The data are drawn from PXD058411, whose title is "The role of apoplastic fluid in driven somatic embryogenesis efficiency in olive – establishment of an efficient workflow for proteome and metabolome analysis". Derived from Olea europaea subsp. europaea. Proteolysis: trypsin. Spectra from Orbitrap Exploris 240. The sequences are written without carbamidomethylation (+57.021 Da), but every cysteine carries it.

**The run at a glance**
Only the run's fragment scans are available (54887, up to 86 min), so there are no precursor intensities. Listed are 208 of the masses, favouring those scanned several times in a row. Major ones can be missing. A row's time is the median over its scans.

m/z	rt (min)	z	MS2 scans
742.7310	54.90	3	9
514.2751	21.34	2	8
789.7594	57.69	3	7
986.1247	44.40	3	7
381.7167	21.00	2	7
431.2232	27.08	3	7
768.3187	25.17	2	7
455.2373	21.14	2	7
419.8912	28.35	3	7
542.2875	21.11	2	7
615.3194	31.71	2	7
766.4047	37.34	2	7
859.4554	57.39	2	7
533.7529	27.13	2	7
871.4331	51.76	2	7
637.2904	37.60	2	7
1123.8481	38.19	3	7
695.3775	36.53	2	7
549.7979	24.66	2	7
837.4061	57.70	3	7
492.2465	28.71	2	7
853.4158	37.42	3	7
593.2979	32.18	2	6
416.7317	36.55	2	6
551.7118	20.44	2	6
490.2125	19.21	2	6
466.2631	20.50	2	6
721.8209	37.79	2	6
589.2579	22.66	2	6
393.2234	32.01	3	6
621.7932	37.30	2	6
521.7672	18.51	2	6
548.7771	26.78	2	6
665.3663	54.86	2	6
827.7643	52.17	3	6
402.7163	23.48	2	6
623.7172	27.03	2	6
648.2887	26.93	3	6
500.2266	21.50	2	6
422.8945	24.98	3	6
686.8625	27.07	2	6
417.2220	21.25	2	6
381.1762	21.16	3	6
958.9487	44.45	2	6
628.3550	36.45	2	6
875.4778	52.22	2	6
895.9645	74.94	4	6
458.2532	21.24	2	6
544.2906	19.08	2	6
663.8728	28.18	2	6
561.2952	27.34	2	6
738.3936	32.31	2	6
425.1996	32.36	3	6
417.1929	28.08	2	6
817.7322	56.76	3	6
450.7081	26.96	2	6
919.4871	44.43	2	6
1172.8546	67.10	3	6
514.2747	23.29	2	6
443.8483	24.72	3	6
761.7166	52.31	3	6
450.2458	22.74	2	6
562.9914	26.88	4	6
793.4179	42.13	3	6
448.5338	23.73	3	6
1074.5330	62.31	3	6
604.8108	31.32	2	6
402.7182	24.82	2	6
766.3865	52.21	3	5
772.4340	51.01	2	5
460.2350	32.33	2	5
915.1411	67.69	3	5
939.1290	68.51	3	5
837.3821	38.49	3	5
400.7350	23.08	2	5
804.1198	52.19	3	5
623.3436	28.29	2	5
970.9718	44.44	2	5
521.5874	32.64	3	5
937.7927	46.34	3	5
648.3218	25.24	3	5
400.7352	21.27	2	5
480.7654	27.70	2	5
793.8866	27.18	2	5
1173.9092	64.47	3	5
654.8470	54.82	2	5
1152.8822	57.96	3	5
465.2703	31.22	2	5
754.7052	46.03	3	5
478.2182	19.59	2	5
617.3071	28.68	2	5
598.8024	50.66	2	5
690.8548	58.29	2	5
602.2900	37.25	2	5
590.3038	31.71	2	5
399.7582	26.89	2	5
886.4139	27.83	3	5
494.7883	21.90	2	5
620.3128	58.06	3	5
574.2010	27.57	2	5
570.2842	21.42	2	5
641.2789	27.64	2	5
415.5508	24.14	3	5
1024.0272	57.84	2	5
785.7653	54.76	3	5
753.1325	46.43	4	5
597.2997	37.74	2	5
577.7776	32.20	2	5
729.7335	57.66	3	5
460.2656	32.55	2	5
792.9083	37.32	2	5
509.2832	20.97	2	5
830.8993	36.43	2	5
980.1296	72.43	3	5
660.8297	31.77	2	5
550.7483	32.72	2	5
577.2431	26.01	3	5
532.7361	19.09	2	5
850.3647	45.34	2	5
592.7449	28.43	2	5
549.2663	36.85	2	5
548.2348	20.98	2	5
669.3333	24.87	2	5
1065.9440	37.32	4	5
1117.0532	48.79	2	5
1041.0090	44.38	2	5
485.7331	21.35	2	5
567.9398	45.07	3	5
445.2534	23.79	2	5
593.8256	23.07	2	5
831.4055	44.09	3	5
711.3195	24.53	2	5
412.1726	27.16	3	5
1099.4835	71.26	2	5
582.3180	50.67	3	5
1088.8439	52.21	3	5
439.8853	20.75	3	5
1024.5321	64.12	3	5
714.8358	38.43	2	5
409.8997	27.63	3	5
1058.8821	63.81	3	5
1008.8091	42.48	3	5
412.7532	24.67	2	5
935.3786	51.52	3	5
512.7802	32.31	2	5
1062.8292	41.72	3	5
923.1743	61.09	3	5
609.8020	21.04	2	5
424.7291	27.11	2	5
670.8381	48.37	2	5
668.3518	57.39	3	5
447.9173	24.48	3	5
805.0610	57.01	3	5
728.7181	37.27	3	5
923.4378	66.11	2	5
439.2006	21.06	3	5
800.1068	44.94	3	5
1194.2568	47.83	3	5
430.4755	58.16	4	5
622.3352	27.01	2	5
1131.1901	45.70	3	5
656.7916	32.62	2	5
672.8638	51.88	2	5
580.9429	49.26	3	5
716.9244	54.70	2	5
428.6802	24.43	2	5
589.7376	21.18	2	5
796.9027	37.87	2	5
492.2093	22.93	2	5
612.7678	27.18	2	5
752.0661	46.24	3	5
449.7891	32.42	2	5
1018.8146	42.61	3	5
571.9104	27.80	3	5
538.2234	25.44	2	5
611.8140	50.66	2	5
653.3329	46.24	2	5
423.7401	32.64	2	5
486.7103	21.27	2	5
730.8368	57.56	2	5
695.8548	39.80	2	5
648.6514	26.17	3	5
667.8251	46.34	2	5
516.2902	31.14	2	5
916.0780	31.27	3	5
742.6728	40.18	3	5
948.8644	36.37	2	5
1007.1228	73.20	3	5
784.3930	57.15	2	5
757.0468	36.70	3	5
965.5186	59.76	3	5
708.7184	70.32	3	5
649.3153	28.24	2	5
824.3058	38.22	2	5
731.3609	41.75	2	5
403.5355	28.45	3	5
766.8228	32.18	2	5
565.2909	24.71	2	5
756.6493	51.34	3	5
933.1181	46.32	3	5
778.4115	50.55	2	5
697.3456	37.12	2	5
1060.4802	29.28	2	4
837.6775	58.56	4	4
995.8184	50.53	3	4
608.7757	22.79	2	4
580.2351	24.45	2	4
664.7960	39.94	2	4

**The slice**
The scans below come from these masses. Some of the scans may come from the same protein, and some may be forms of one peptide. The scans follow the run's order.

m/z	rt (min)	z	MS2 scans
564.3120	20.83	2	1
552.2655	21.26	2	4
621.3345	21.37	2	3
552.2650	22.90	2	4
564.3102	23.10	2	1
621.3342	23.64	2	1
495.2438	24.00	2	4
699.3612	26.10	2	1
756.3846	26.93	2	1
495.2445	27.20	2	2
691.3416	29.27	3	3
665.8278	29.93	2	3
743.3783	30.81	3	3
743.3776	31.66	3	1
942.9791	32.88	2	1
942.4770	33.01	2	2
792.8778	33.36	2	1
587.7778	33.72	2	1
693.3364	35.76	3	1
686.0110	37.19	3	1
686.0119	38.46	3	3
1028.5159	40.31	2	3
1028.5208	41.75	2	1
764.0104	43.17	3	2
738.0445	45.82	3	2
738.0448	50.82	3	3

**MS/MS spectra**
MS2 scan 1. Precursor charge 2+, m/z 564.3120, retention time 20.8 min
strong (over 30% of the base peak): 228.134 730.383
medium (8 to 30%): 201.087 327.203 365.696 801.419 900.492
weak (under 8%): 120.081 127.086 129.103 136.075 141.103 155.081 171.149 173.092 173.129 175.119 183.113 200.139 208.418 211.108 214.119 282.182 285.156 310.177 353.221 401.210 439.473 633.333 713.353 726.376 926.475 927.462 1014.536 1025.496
Hits:
1) INVAPGTTQAR (0.99)
Peak identities:
m/z 127.09: int. PG-28
m/z 155.08: int. PG
m/z 175.12: y1
m/z 200.14: a2
m/z 211.11: b2-17
m/z 214.12: int. NV
m/z 228.13: b2
m/z 285.16: int. NVA
m/z 310.18: b3-17
m/z 327.20: b3
m/z 365.70: y7(2+)
m/z 401.21: y8(2+)
m/z 633.33: y6
m/z 713.35: y7-17
m/z 730.38: y7
m/z 801.42: y8
m/z 900.49: y9
m/z 1014.54: y10

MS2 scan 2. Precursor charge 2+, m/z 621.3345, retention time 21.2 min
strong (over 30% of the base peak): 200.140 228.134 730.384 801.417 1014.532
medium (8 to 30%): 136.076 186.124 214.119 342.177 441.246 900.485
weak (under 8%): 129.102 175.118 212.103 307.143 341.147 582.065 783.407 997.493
Against scan 1, the neutral mass is about 114.05 Da heavier. The peaks in common include scan 1's y1, y7, y8, y9 and y10. Moved by the same mass: scan 1's b2 to 342.18 (b3 here), b3 to 441.25 (b4 here).
Hits:
1) NINVAPGTTQAR (0.90)
Peak identities:
m/z 175.12: y1
m/z 186.12: int. NV-28
m/z 200.14: a2
m/z 214.12: int. NV
m/z 228.13: b2
m/z 342.18: b3
m/z 441.25: b4
m/z 730.38: y7
m/z 783.41: y8-18
m/z 801.42: y8
m/z 900.49: y9
m/z 997.49: y10-17
m/z 1014.53: y10

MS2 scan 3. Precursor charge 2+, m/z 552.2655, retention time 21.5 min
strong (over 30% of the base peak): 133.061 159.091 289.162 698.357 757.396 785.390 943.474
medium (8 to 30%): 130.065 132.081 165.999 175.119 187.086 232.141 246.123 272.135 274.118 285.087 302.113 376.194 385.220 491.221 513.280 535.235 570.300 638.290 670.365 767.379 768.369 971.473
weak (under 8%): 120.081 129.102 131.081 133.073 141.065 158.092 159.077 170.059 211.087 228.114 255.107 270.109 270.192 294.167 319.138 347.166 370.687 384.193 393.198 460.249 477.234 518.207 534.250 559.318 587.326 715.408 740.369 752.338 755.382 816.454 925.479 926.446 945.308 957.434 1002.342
Hits:
1) RLDQGQSWN (0.99)
Peak identities:
m/z 133.06: y1
m/z 159.09: immonium W
m/z 246.12: int. SW-28
m/z 270.19: b2
m/z 274.12: int. SW
m/z 302.11: y2-17
m/z 319.14: y2
m/z 384.19: b7-18(2+)
m/z 385.22: b3
m/z 393.20: b7(2+)
m/z 477.23: b8-18(2+)
m/z 513.28: b4
m/z 570.30: b5
m/z 670.37: a6
m/z 698.36: b6
m/z 757.40: a7
m/z 767.38: b7-18
m/z 768.37: b7-17
m/z 785.39: b7
m/z 943.47: a8
m/z 971.47: b8

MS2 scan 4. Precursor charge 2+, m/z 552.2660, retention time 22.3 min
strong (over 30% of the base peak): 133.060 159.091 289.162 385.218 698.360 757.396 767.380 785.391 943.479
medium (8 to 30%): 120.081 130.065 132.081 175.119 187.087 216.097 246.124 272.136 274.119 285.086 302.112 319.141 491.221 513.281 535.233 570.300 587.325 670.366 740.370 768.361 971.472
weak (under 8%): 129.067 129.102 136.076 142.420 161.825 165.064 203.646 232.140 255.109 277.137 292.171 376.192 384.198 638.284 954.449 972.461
Same precursor as scan 3. Shared peaks include scan 3's b3, b4, b5, b6, b7, b8, y1 and y2.
Hits:
1) RLDQGQSWN (0.98)
Peak identities:
m/z 133.06: y1
m/z 159.09: immonium W
m/z 216.10: int. QS
m/z 246.12: int. SW-28
m/z 274.12: int. SW
m/z 277.14: b5-17(2+)
m/z 302.11: y2-17
m/z 319.14: y2
m/z 384.20: b7-18(2+)
m/z 385.22: b3
m/z 513.28: b4
m/z 570.30: b5
m/z 670.37: a6
m/z 698.36: b6
m/z 757.40: a7
m/z 767.38: b7-18
m/z 768.36: b7-17
m/z 785.39: b7
m/z 943.48: a8
m/z 954.45: b8-17
m/z 971.47: b8

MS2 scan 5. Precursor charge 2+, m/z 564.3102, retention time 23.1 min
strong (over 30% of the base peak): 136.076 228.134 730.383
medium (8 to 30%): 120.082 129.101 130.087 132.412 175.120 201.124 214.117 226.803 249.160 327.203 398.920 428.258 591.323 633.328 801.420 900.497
Same precursor as scan 1, but 2 min later. The peaks in common include that scan's b2, b3, y1, y6, y7, y8 and y9.
Hits:
1) INVAPGTTQAR (0.99)
Peak identities:
m/z 175.12: y1
m/z 214.12: int. NV
m/z 228.13: b2
m/z 327.20: b3
m/z 633.33: y6
m/z 730.38: y7
m/z 801.42: y8
m/z 900.50: y9

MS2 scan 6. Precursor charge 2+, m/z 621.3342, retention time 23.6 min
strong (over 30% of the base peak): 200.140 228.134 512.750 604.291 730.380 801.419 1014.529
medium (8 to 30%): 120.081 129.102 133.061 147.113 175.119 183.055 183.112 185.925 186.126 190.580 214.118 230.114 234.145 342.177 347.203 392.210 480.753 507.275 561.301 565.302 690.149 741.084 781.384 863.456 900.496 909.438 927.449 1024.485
The same precursor as scan 2, but 2 min later. The peaks in common include that scan's b2, b3, y1, y7, y8, y9 and y10.
Hits:
1) NINVAPGTTQAR (0.90)
Peak identities:
m/z 175.12: y1
m/z 200.14: a2
m/z 214.12: int. NV
m/z 228.13: b2
m/z 230.11: int. TQ
m/z 342.18: b3
m/z 392.21: y8-18(2+)
m/z 730.38: y7
m/z 801.42: y8
m/z 900.50: y9
m/z 1014.53: y10

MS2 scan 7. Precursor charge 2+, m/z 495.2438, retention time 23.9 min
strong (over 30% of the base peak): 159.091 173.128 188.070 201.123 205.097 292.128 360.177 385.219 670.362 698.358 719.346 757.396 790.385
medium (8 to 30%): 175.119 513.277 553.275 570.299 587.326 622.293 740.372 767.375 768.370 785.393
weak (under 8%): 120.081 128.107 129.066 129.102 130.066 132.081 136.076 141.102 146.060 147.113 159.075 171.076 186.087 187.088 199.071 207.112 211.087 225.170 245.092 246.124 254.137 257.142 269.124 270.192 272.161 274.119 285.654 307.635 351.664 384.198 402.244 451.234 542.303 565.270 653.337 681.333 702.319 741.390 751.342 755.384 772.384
Against scan 3, this peptide measures about 114.04 Da lighter. Recurring here: scan 3's b2, b3, b4, b5, b6 and b7. Moved by the same mass: that scan's y2 to 205.10 (y1 here).
Hits:
1) RLDQGQSW (0.99)
Peak identities:
m/z 159.09: immonium W
m/z 187.09: y1-18
m/z 205.10: y1
m/z 257.14: b4(2+)
m/z 270.19: b2
m/z 274.12: y2-18
m/z 285.65: b5(2+)
m/z 292.13: y2
m/z 385.22: b3
m/z 513.28: b4
m/z 542.30: a5
m/z 553.28: b5-17
m/z 570.30: b5
m/z 670.36: a6
m/z 681.33: b6-17
m/z 698.36: b6
m/z 757.40: a7
m/z 767.38: b7-18
m/z 785.39: b7

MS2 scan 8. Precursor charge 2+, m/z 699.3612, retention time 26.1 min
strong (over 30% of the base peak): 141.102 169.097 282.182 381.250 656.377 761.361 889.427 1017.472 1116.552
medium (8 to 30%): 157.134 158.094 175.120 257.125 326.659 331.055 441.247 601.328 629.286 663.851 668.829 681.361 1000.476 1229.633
Hits:
1) APIVQQCPSELR (0.99)
Peak identities:
m/z 141.10: a2
m/z 158.09: y1-17
m/z 169.10: b2
m/z 175.12: y1
m/z 257.13: int. QQ
m/z 282.18: b3
m/z 381.25: b4
m/z 601.33: y5
m/z 663.85: y11(2+)
m/z 761.36: y6
m/z 889.43: y7
m/z 1017.47: y8
m/z 1116.55: y9
m/z 1229.63: y10

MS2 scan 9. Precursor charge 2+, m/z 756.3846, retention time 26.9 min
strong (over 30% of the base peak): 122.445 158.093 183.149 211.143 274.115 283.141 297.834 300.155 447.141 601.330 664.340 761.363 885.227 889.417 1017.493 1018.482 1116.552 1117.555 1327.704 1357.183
Against scan 8, this peptide measures about 114.05 Da heavier. Shared peaks include that scan's y5, y6, y7, y8 and y9. Shifted by that mass: scan 8's b2 to 283.14 (b3 here).
Hits:
1) NAPIVQQCPSELR (0.99)
Peak identities:
m/z 158.09: a2
m/z 283.14: b3
m/z 601.33: y5
m/z 761.36: y6
m/z 889.42: y7
m/z 1017.49: y8
m/z 1116.55: y9

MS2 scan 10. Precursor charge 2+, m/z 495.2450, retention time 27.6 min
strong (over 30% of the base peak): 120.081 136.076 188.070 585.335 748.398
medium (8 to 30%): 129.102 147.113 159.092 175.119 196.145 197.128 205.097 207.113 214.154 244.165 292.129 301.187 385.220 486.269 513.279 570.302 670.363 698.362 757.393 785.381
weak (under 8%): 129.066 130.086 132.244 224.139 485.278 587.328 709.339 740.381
Same precursor as scan 7, but 4 min later. Recurring here: scan 7's b3, b4, b5, b6, b7, y1 and y2.
Hits:
1) RLDQGQSW (0.99)
Peak identities:
m/z 159.09: immonium W
m/z 205.10: y1
m/z 292.13: y2
m/z 385.22: b3
m/z 513.28: b4
m/z 570.30: b5
m/z 670.36: a6
m/z 698.36: b6
m/z 757.39: a7
m/z 785.38: b7

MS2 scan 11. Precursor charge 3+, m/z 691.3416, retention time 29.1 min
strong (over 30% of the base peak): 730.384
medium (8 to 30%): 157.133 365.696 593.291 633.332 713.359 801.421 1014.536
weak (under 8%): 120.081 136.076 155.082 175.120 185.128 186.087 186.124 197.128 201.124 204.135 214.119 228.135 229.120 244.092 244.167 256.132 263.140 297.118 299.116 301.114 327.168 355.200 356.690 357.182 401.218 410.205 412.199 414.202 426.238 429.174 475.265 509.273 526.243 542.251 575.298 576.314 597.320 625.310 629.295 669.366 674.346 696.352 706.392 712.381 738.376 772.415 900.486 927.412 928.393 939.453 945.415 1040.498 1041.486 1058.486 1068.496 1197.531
Relative to scan 2, the neutral mass is about 830.35 Da heavier. Recurring here: that scan's y1, y7, y8, y9 and y10. Moved by the same mass: scan 2's b2 to 1058.49 (b9 here).
Hits:
1) LDQGQSW[+15.9949]NINVAPGTTQAR (0.75)
Peak identities:
m/z 155.08: int. PG
m/z 175.12: y1
m/z 186.09: int. QG
m/z 186.12: int. NV-28
m/z 201.12: a2
m/z 214.12: int. NV
m/z 228.14: int. NI
m/z 229.12: b2
m/z 244.09: int. DQ
m/z 256.13: int. PGT
m/z 301.11: int. DQG
m/z 327.17: int. APGT
m/z 356.69: y7-18(2+)
m/z 357.18: b3
m/z 365.70: y7(2+)
m/z 401.22: y8(2+)
m/z 414.20: b4
m/z 429.17: int. DQGQ
m/z 475.27: y4
m/z 542.25: b5
m/z 576.31: y5
m/z 629.30: b6
m/z 633.33: y6
m/z 712.38: y7-18
m/z 713.36: y7-17
m/z 730.38: y7
m/z 801.42: y8
m/z 900.49: y9
m/z 927.41: b8-18
m/z 928.39: b8-17
m/z 945.42: b8
m/z 1014.54: y10
m/z 1040.50: b9-18
m/z 1058.49: b9

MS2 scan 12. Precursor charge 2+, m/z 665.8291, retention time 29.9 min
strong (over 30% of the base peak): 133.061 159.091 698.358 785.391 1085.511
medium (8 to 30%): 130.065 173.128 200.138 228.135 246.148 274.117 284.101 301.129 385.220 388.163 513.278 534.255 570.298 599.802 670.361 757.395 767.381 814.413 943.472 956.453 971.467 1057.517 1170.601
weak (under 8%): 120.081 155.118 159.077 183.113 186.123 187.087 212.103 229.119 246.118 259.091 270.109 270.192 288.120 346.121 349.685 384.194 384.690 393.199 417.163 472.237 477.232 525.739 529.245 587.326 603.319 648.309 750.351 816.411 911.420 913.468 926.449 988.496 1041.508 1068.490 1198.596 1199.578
Compared with scan 4, the neutral mass is about 227.13 Da heavier. Recurring here: scan 4's b3, b4, b5, b6, b7, b8 and y1.
Hits:
1) RLDQGQSWNIN (0.99)
Peak identities:
m/z 133.06: y1
m/z 159.09: immonium W
m/z 228.14: y2-18
m/z 229.12: y2-17
m/z 246.15: y2
m/z 270.19: b2
m/z 274.12: int. SW
m/z 301.13: int. WN
m/z 349.69: b6(2+)
m/z 384.19: b7-18(2+)
m/z 384.69: b7-17(2+)
m/z 385.22: b3
m/z 388.16: int. SWN
m/z 393.20: b7(2+)
m/z 477.23: b8-18(2+)
m/z 513.28: b4
m/z 529.25: y4-17
m/z 534.26: b9-18(2+)
m/z 570.30: b5
m/z 599.80: b10(2+)
m/z 670.36: a6
m/z 698.36: b6
m/z 757.40: a7
m/z 767.38: b7-18
m/z 785.39: b7
m/z 943.47: a8
m/z 971.47: b8
m/z 1057.52: a9
m/z 1068.49: b9-17
m/z 1085.51: b9
m/z 1170.60: a10
m/z 1198.60: b10

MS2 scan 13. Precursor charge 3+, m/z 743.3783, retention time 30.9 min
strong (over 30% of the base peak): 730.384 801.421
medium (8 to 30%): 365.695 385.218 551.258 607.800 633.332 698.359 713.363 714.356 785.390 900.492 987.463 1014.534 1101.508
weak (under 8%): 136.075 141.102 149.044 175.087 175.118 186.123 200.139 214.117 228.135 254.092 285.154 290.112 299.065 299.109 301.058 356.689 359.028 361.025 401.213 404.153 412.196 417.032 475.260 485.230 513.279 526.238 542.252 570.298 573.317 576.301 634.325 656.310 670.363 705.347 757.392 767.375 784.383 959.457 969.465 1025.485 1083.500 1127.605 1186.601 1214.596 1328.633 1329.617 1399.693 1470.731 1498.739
Against scan 12, this peptide measures about 897.47 Da heavier. The peaks in common include scan 12's b3, b4, b5, b6 and b7.
Hits:
1) RLDQGQSW[+15.9949]NINVAPGTTQAR (0.90)
Peak identities:
m/z 175.12: y1
m/z 186.12: int. NV-28
m/z 200.14: int. NI-28
m/z 214.12: int. NV
m/z 228.14: int. NI
m/z 285.15: int. NVA
m/z 290.11: int. SW[+15.9949]
m/z 356.69: y7-18(2+)
m/z 365.70: y7(2+)
m/z 385.22: b3
m/z 401.21: y8(2+)
m/z 404.15: int. SW[+15.9949]N
m/z 475.26: y4
m/z 485.23: b8-18(2+)
m/z 513.28: b4
m/z 542.25: b9-18(2+)
m/z 551.26: b9(2+)
m/z 570.30: b5
m/z 607.80: b10(2+)
m/z 633.33: y6
m/z 656.31: b11-17(2+)
m/z 670.36: a6
m/z 698.36: b6
m/z 705.35: b12-18(2+)
m/z 713.36: y7-17
m/z 714.36: b12(2+)
m/z 730.38: y7
m/z 757.39: a7
m/z 767.38: b7-18
m/z 785.39: b7
m/z 801.42: y8
m/z 900.49: y9
m/z 987.46: b8
m/z 1014.53: y10
m/z 1083.50: b9-18
m/z 1101.51: b9
m/z 1186.60: a10
m/z 1214.60: b10
m/z 1328.63: b11
m/z 1498.74: b13

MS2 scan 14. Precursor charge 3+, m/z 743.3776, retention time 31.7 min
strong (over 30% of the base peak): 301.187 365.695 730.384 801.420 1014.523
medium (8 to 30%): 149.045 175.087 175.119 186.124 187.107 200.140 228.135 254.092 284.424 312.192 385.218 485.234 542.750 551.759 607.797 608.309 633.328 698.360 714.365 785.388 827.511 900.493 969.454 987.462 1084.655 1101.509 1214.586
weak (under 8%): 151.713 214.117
Same precursor as scan 13. Recurring here: scan 13's b12(2+), y1, y6, y7, y7(2+), y8, y9 and y10.
Hits:
1) RLDQGQSW[+15.9949]NINVAPGTTQAR (0.90)
Peak identities:
m/z 175.12: y1
m/z 186.12: int. NV-28
m/z 200.14: int. NI-28
m/z 214.12: int. NV
m/z 228.14: int. NI
m/z 365.70: y7(2+)
m/z 385.22: b3
m/z 485.23: b8-18(2+)
m/z 542.75: b9-17(2+)
m/z 607.80: b10(2+)
m/z 633.33: y6
m/z 698.36: b6
m/z 714.37: b12(2+)
m/z 730.38: y7
m/z 785.39: b7
m/z 801.42: y8
m/z 900.49: y9
m/z 969.45: b8-18
m/z 987.46: b8
m/z 1014.52: y10
m/z 1101.51: b9
m/z 1214.59: b10

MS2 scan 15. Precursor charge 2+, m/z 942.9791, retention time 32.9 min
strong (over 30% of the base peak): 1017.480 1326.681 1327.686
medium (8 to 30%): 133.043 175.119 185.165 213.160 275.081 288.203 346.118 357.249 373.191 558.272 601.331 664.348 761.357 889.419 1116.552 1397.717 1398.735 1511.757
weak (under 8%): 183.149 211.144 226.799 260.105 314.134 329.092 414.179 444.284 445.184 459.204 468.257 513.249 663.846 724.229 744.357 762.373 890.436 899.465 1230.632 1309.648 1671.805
Hits:
1) LVCNAPIVQQCPSELR at M+1 (0.99)
Peak identities:
m/z 133.04: immonium C(cam)
m/z 175.12: y1
m/z 183.15: int. PI-28
m/z 185.17: a2
m/z 211.14: int. PI
m/z 213.16: b2
m/z 260.11: int. VC
m/z 275.08: int. CN
m/z 288.20: y2
m/z 314.13: int. PSE
m/z 346.12: int. CNA
m/z 373.19: b3
m/z 445.18: int. VCNA
m/z 558.27: b5
m/z 601.33: y5
m/z 663.85: y11(2+)
m/z 664.35: y11(2+) 13C
m/z 761.36: y6
m/z 889.42: y7
m/z 1017.48: y8
m/z 1116.55: y9
m/z 1309.65: y11-17
m/z 1326.68: y11
m/z 1327.69: y11 13C
m/z 1397.72: y12
m/z 1511.76: y13
m/z 1671.81: y14

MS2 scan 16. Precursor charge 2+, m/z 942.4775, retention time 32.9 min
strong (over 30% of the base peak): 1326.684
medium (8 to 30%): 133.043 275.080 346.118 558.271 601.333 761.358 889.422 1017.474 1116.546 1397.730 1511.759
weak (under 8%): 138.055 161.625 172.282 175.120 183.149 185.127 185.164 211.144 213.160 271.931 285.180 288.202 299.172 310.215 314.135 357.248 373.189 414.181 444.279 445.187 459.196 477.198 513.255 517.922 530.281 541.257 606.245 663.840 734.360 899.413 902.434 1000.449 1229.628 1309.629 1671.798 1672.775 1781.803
Relative to scan 9, this peptide measures about 372.19 Da heavier. Recurring here: that scan's y5, y6, y7, y8 and y9.
Hits:
1) LVCNAPIVQQCPSELR (0.99)
Peak identities:
m/z 133.04: immonium C(cam)
m/z 175.12: y1
m/z 183.15: int. PI-28
m/z 185.16: a2
m/z 211.14: int. PI
m/z 213.16: b2
m/z 275.08: int. CN
m/z 288.20: y2
m/z 310.22: int. PIV
m/z 314.14: int. PSE
m/z 346.12: int. CNA
m/z 373.19: b3
m/z 445.19: int. VCNA
m/z 558.27: b5
m/z 601.33: y5
m/z 663.84: y11(2+)
m/z 761.36: y6
m/z 889.42: y7
m/z 1000.45: y8-17
m/z 1017.47: y8
m/z 1116.55: y9
m/z 1229.63: y10
m/z 1326.68: y11
m/z 1397.73: y12
m/z 1511.76: y13
m/z 1671.80: y14

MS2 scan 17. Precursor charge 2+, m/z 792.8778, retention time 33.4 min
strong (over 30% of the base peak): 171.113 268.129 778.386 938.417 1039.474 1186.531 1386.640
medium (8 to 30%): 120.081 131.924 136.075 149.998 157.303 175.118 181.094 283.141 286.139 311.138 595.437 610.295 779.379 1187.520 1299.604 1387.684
Hits:
1) PTSLFTCPAGTNYR (0.99)
Peak identities:
m/z 120.08: immonium F
m/z 136.08: immonium Y
m/z 171.11: a2
m/z 175.12: y1
m/z 181.09: b2-18
m/z 268.13: b3-18
m/z 286.14: b3
m/z 610.30: y5
m/z 778.39: y7
m/z 938.42: y8
m/z 1039.47: y9
m/z 1186.53: y10
m/z 1299.60: y11
m/z 1386.64: y12

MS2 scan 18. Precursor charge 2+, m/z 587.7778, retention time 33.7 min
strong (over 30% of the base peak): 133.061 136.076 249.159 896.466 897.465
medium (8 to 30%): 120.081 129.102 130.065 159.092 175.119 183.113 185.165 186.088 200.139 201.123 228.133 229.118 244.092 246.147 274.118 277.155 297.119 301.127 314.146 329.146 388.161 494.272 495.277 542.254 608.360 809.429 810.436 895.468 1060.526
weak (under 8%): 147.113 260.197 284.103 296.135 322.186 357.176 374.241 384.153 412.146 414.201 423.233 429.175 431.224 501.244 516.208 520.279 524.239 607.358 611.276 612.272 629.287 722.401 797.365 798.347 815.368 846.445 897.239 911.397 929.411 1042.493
Relative to scan 12, this peptide measures about 156.10 Da lighter. Shared peaks include that scan's y1 and y2. Moved by the same mass: scan 12's b3 to 229.12 (b2 here), b4 to 357.18 (b3 here), b5 to 414.20 (b4 here), b6 to 542.25 (b5 here), b7 to 629.29 (b6 here).
Hits:
1) LDQGQSWNIN (0.99)
Peak identities:
m/z 133.06: y1
m/z 159.09: immonium W
m/z 201.12: a2
m/z 228.13: y2-18
m/z 229.12: b2
m/z 246.15: y2
m/z 314.15: int. QGQ
m/z 357.18: b3
m/z 388.16: int. SWN
m/z 414.20: b4
m/z 429.18: int. DQGQ
m/z 501.24: int. SWNI
m/z 524.24: b5-18
m/z 542.25: b5
m/z 611.28: b6-18
m/z 629.29: b6
m/z 797.37: b7-18
m/z 798.35: b7-17
m/z 815.37: b7
m/z 911.40: b8-18
m/z 929.41: b8
m/z 1042.49: b9

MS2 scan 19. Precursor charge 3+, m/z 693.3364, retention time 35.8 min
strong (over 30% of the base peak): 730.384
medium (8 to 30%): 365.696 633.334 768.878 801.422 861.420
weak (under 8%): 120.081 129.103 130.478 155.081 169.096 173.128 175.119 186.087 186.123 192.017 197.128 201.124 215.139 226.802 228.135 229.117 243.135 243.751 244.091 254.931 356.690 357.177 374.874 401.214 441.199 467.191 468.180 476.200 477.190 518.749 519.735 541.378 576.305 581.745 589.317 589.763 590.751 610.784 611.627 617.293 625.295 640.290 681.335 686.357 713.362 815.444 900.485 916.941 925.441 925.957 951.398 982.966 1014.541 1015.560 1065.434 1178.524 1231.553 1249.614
Hits: unidentified

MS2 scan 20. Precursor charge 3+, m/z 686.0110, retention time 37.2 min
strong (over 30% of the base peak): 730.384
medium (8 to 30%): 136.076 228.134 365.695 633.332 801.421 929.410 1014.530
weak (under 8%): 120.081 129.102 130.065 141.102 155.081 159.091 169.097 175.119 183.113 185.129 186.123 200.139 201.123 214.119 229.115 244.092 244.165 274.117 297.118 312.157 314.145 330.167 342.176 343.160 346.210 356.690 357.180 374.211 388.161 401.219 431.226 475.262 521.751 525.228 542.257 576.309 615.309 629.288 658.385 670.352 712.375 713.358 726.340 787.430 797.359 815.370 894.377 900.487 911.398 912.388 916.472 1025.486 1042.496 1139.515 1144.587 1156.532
Against scan 2, the neutral mass is about 814.36 Da heavier. The peaks in common include that scan's y1, y7, y8, y9 and y10. Moved by the same mass: scan 2's b2 to 1042.50 (b9 here), b3 to 1156.53 (b10 here).
Hits:
1) LDQGQSWNINVAPGTTQAR (0.99)
Peak identities:
m/z 141.10: int. AP-28
m/z 155.08: int. PG
m/z 159.09: immonium W
m/z 169.10: int. AP
m/z 175.12: y1
m/z 186.12: int. NV-28
m/z 200.14: int. NI-28
m/z 201.12: a2
m/z 214.12: int. NV
m/z 228.13: int. NI
m/z 244.09: int. DQ
m/z 274.12: int. SW
m/z 314.15: int. QGQ
m/z 342.18: int. NIN
m/z 356.69: y7-18(2+)
m/z 357.18: b3
m/z 365.70: y7(2+)
m/z 374.21: y3
m/z 388.16: int. SWN
m/z 475.26: y4
m/z 525.23: b5-17
m/z 542.26: b5
m/z 576.31: y5
m/z 629.29: b6
m/z 633.33: y6
m/z 712.38: y7-18
m/z 713.36: y7-17
m/z 730.38: y7
m/z 797.36: b7-18
m/z 801.42: y8
m/z 815.37: b7
m/z 900.49: y9
m/z 911.40: b8-18
m/z 912.39: b8-17
m/z 929.41: b8
m/z 1014.53: y10
m/z 1042.50: b9
m/z 1139.52: b10-17
m/z 1156.53: b10

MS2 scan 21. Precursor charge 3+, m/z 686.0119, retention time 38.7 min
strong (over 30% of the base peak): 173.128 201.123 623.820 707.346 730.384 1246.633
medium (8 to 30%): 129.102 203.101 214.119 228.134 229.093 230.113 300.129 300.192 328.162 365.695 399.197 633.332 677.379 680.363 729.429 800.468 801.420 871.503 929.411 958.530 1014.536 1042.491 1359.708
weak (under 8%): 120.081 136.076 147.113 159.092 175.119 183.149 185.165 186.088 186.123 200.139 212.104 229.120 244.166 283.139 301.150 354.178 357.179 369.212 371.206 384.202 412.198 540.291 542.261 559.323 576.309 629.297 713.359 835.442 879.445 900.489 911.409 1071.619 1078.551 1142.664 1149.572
The same precursor as scan 20, but 2 min later. Recurring here: that scan's y1, y5, y6, y7, y7(2+), y8, y9 and y10.
Hits:
1) LDQGQSWNINVAPGTTQAR (0.99)
Peak identities:
m/z 159.09: immonium W
m/z 175.12: y1
m/z 201.12: a2
m/z 229.12: b2
m/z 283.14: int. TQA-18
m/z 301.15: int. TQA
m/z 357.18: b3
m/z 365.70: y7(2+)
m/z 542.26: b5
m/z 576.31: y5
m/z 633.33: y6
m/z 713.36: y7-17
m/z 730.38: y7
m/z 801.42: y8
m/z 900.49: y9
m/z 911.41: b8-18
m/z 929.41: b8
m/z 1014.54: y10
m/z 1042.49: b9

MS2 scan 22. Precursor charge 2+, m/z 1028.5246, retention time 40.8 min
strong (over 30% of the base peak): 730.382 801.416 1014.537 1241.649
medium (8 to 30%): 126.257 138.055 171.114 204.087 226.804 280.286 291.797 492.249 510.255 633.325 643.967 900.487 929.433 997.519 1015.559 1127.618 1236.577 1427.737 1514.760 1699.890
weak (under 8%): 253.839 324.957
The same neutral mass as scan 21, in a different charge state, but 2 min later. Recurring here: scan 21's y6, y7, y8, y9 and y10.
Hits:
1) LDQGQSWNINVAPGTTQAR (0.90)
Peak identities:
m/z 633.33: y6
m/z 730.38: y7
m/z 801.42: y8
m/z 900.49: y9
m/z 997.52: y10-17
m/z 1014.54: y10
m/z 1127.62: y11
m/z 1241.65: y12
m/z 1427.74: y13
m/z 1514.76: y14

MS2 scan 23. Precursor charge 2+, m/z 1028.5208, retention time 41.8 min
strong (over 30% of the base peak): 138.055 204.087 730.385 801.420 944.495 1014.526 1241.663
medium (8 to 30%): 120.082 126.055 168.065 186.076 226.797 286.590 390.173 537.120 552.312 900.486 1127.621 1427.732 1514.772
The same precursor as scan 22. Shared peaks include that scan's y7, y8, y9, y10, y11, y12, y13 and y14.
Hits:
1) LDQGQSWNINVAPGTTQAR (0.90)
Peak identities:
m/z 730.39: y7
m/z 801.42: y8
m/z 900.49: y9
m/z 1014.53: y10
m/z 1127.62: y11
m/z 1241.66: y12
m/z 1427.73: y13
m/z 1514.77: y14

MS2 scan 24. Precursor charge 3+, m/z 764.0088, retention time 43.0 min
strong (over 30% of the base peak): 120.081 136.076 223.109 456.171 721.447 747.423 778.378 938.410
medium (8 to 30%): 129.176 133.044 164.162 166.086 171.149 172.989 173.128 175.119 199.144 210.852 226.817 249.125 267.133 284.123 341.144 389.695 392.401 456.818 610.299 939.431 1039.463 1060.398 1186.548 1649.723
Compared with scan 17, this peptide measures about 705.26 Da heavier. Shared peaks include that scan's y1, y5, y7, y8, y9 and y10.
Hits:
1) SYPQDDPTSLFTCPAGTNYR (0.90)
Peak identities:
m/z 120.08: immonium F
m/z 133.04: immonium C(cam)
m/z 136.08: immonium Y
m/z 175.12: y1
m/z 223.11: a2
m/z 249.13: int. FT
m/z 341.14: int. PQD
m/z 389.70: y7(2+)
m/z 456.17: int. PQDD
m/z 610.30: y5
m/z 778.38: y7
m/z 938.41: y8
m/z 1039.46: y9
m/z 1186.55: y10

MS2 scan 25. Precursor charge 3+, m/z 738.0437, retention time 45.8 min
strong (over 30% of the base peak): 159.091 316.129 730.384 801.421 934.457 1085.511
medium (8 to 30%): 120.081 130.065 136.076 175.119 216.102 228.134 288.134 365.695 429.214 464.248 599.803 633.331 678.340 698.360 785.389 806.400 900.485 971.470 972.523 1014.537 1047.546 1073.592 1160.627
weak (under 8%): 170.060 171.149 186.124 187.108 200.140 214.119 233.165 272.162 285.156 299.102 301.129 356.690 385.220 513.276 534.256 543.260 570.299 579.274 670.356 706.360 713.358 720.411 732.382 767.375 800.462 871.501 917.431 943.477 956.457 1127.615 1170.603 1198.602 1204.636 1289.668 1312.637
Compared with scan 14, this peptide measures about 16.00 Da lighter. The peaks in common include scan 14's b7, y1, y6, y7, y7(2+), y8, y9 and y10. Moved by the same mass, divided by the ion's charge: scan 14's b8 to 971.47, b9 to 1085.51, b10 to 1198.60, b10(2+) to 599.80, b12(2+) to 706.36.
Hits:
1) RLDQGQSWNINVAPGTTQAR (0.99)
Peak identities:
m/z 159.09: immonium W
m/z 175.12: y1
m/z 186.12: int. NV-28
m/z 200.14: int. NI-28
m/z 214.12: int. NV
m/z 228.13: int. NI
m/z 285.16: int. NVA
m/z 301.13: int. WN
m/z 356.69: y7-18(2+)
m/z 365.70: y7(2+)
m/z 385.22: b3
m/z 513.28: b4
m/z 534.26: b9-18(2+)
m/z 543.26: b9(2+)
m/z 570.30: b5
m/z 599.80: b10(2+)
m/z 633.33: y6
m/z 698.36: b6
m/z 706.36: b12(2+)
m/z 713.36: y7-17
m/z 730.38: y7
m/z 767.38: b7-18
m/z 785.39: b7
m/z 801.42: y8
m/z 900.49: y9
m/z 943.48: a8
m/z 971.47: b8
m/z 1014.54: y10
m/z 1085.51: b9
m/z 1127.62: y11
m/z 1170.60: a10
m/z 1198.60: b10
m/z 1312.64: b11

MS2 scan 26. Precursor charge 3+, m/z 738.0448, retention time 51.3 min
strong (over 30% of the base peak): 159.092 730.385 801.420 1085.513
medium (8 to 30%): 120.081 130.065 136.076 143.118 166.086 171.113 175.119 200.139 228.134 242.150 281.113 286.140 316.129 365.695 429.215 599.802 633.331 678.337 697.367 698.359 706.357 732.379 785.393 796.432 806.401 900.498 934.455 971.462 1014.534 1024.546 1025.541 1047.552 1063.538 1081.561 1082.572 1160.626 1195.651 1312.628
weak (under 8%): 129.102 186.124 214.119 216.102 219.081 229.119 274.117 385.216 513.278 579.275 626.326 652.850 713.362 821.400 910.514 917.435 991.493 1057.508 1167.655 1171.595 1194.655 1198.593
Same precursor as scan 25, but 6 min later. The peaks in common include that scan's b12(2+), y1, y6, y7, y7(2+), y8, y9 and y10.
Hits:
1) RLDQGQSWNINVAPGTTQAR (0.99)
Peak identities:
m/z 143.12: int. VA-28
m/z 159.09: immonium W
m/z 171.11: int. VA
m/z 175.12: y1
m/z 186.12: int. NV-28
m/z 200.14: int. NI-28
m/z 214.12: int. NV
m/z 228.13: int. NI
m/z 229.12: int. LD
m/z 274.12: int. SW
m/z 365.70: y7(2+)
m/z 385.22: b3
m/z 513.28: b4
m/z 599.80: b10(2+)
m/z 633.33: y6
m/z 698.36: b6
m/z 706.36: b12(2+)
m/z 713.36: y7-17
m/z 730.39: y7
m/z 732.38: p-17(3+)
m/z 785.39: b7
m/z 801.42: y8
m/z 900.50: y9
m/z 971.46: b8
m/z 1014.53: y10
m/z 1085.51: b9
m/z 1198.59: b10
m/z 1312.63: b11

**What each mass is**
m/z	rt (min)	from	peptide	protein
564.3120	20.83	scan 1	INVAPGTTQAR	Thaumatin-like protein (E3SU11)
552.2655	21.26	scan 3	RLDQGQSWN	Thaumatin-like protein (E3SU11)
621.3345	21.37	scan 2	NINVAPGTTQAR	Thaumatin-like protein (E3SU11)
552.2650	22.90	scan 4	RLDQGQSWN	Thaumatin-like protein (E3SU11)
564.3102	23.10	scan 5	INVAPGTTQAR	Thaumatin-like protein (E3SU11)
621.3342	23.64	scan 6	NINVAPGTTQAR	Thaumatin-like protein (E3SU11)
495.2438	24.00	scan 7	RLDQGQSW	Thaumatin-like protein (E3SU11)
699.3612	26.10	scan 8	APIVQQCPSELR	Thaumatin-like protein (E3SU11)
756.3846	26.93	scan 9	NAPIVQQCPSELR	Thaumatin-like protein (E3SU11)
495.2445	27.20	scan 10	RLDQGQSW	Thaumatin-like protein (E3SU11)
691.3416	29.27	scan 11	LDQGQSW[+15.9949]NINVAPGTTQAR (uncertain)	Thaumatin-like protein (E3SU11), if the peptide is right
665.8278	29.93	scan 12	RLDQGQSWNIN	Thaumatin-like protein (E3SU11)
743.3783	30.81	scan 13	RLDQGQSW[+15.9949]NINVAPGTTQAR	Thaumatin-like protein (E3SU11)
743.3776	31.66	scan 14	RLDQGQSW[+15.9949]NINVAPGTTQAR	Thaumatin-like protein (E3SU11)
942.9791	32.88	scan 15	LVCNAPIVQQCPSELR at M+1	Thaumatin-like protein (E3SU11)
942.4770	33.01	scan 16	LVCNAPIVQQCPSELR	Thaumatin-like protein (E3SU11)
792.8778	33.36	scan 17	PTSLFTCPAGTNYR	Thaumatin-like protein (E3SU11)
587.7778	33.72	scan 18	LDQGQSWNIN	Thaumatin-like protein (E3SU11)
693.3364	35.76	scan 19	unassigned	-
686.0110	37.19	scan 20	LDQGQSWNINVAPGTTQAR	Thaumatin-like protein (E3SU11)
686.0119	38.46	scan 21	LDQGQSWNINVAPGTTQAR	Thaumatin-like protein (E3SU11)
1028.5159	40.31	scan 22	LDQGQSWNINVAPGTTQAR	Thaumatin-like protein (E3SU11)
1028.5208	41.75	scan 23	LDQGQSWNINVAPGTTQAR	Thaumatin-like protein (E3SU11)
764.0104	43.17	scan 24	SYPQDDPTSLFTCPAGTNYR	Thaumatin-like protein (E3SU11)
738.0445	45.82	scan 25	RLDQGQSWNINVAPGTTQAR	Thaumatin-like protein (E3SU11)
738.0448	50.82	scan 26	RLDQGQSWNINVAPGTTQAR	Thaumatin-like protein (E3SU11)

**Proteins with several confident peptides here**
- Scans 1, 2, 3, 4, 5, 6, 7, 8, 9, 10, 12, 13, 14, 15, 16, 17, 18, 20, 21, 22, 23, 24, 25 and 26: 13 peptides of Thaumatin-like protein (E3SU11). These scans cover residues 48-67, 143-158 and 202-221 of its 226 residues. Scan 11 may belong here too.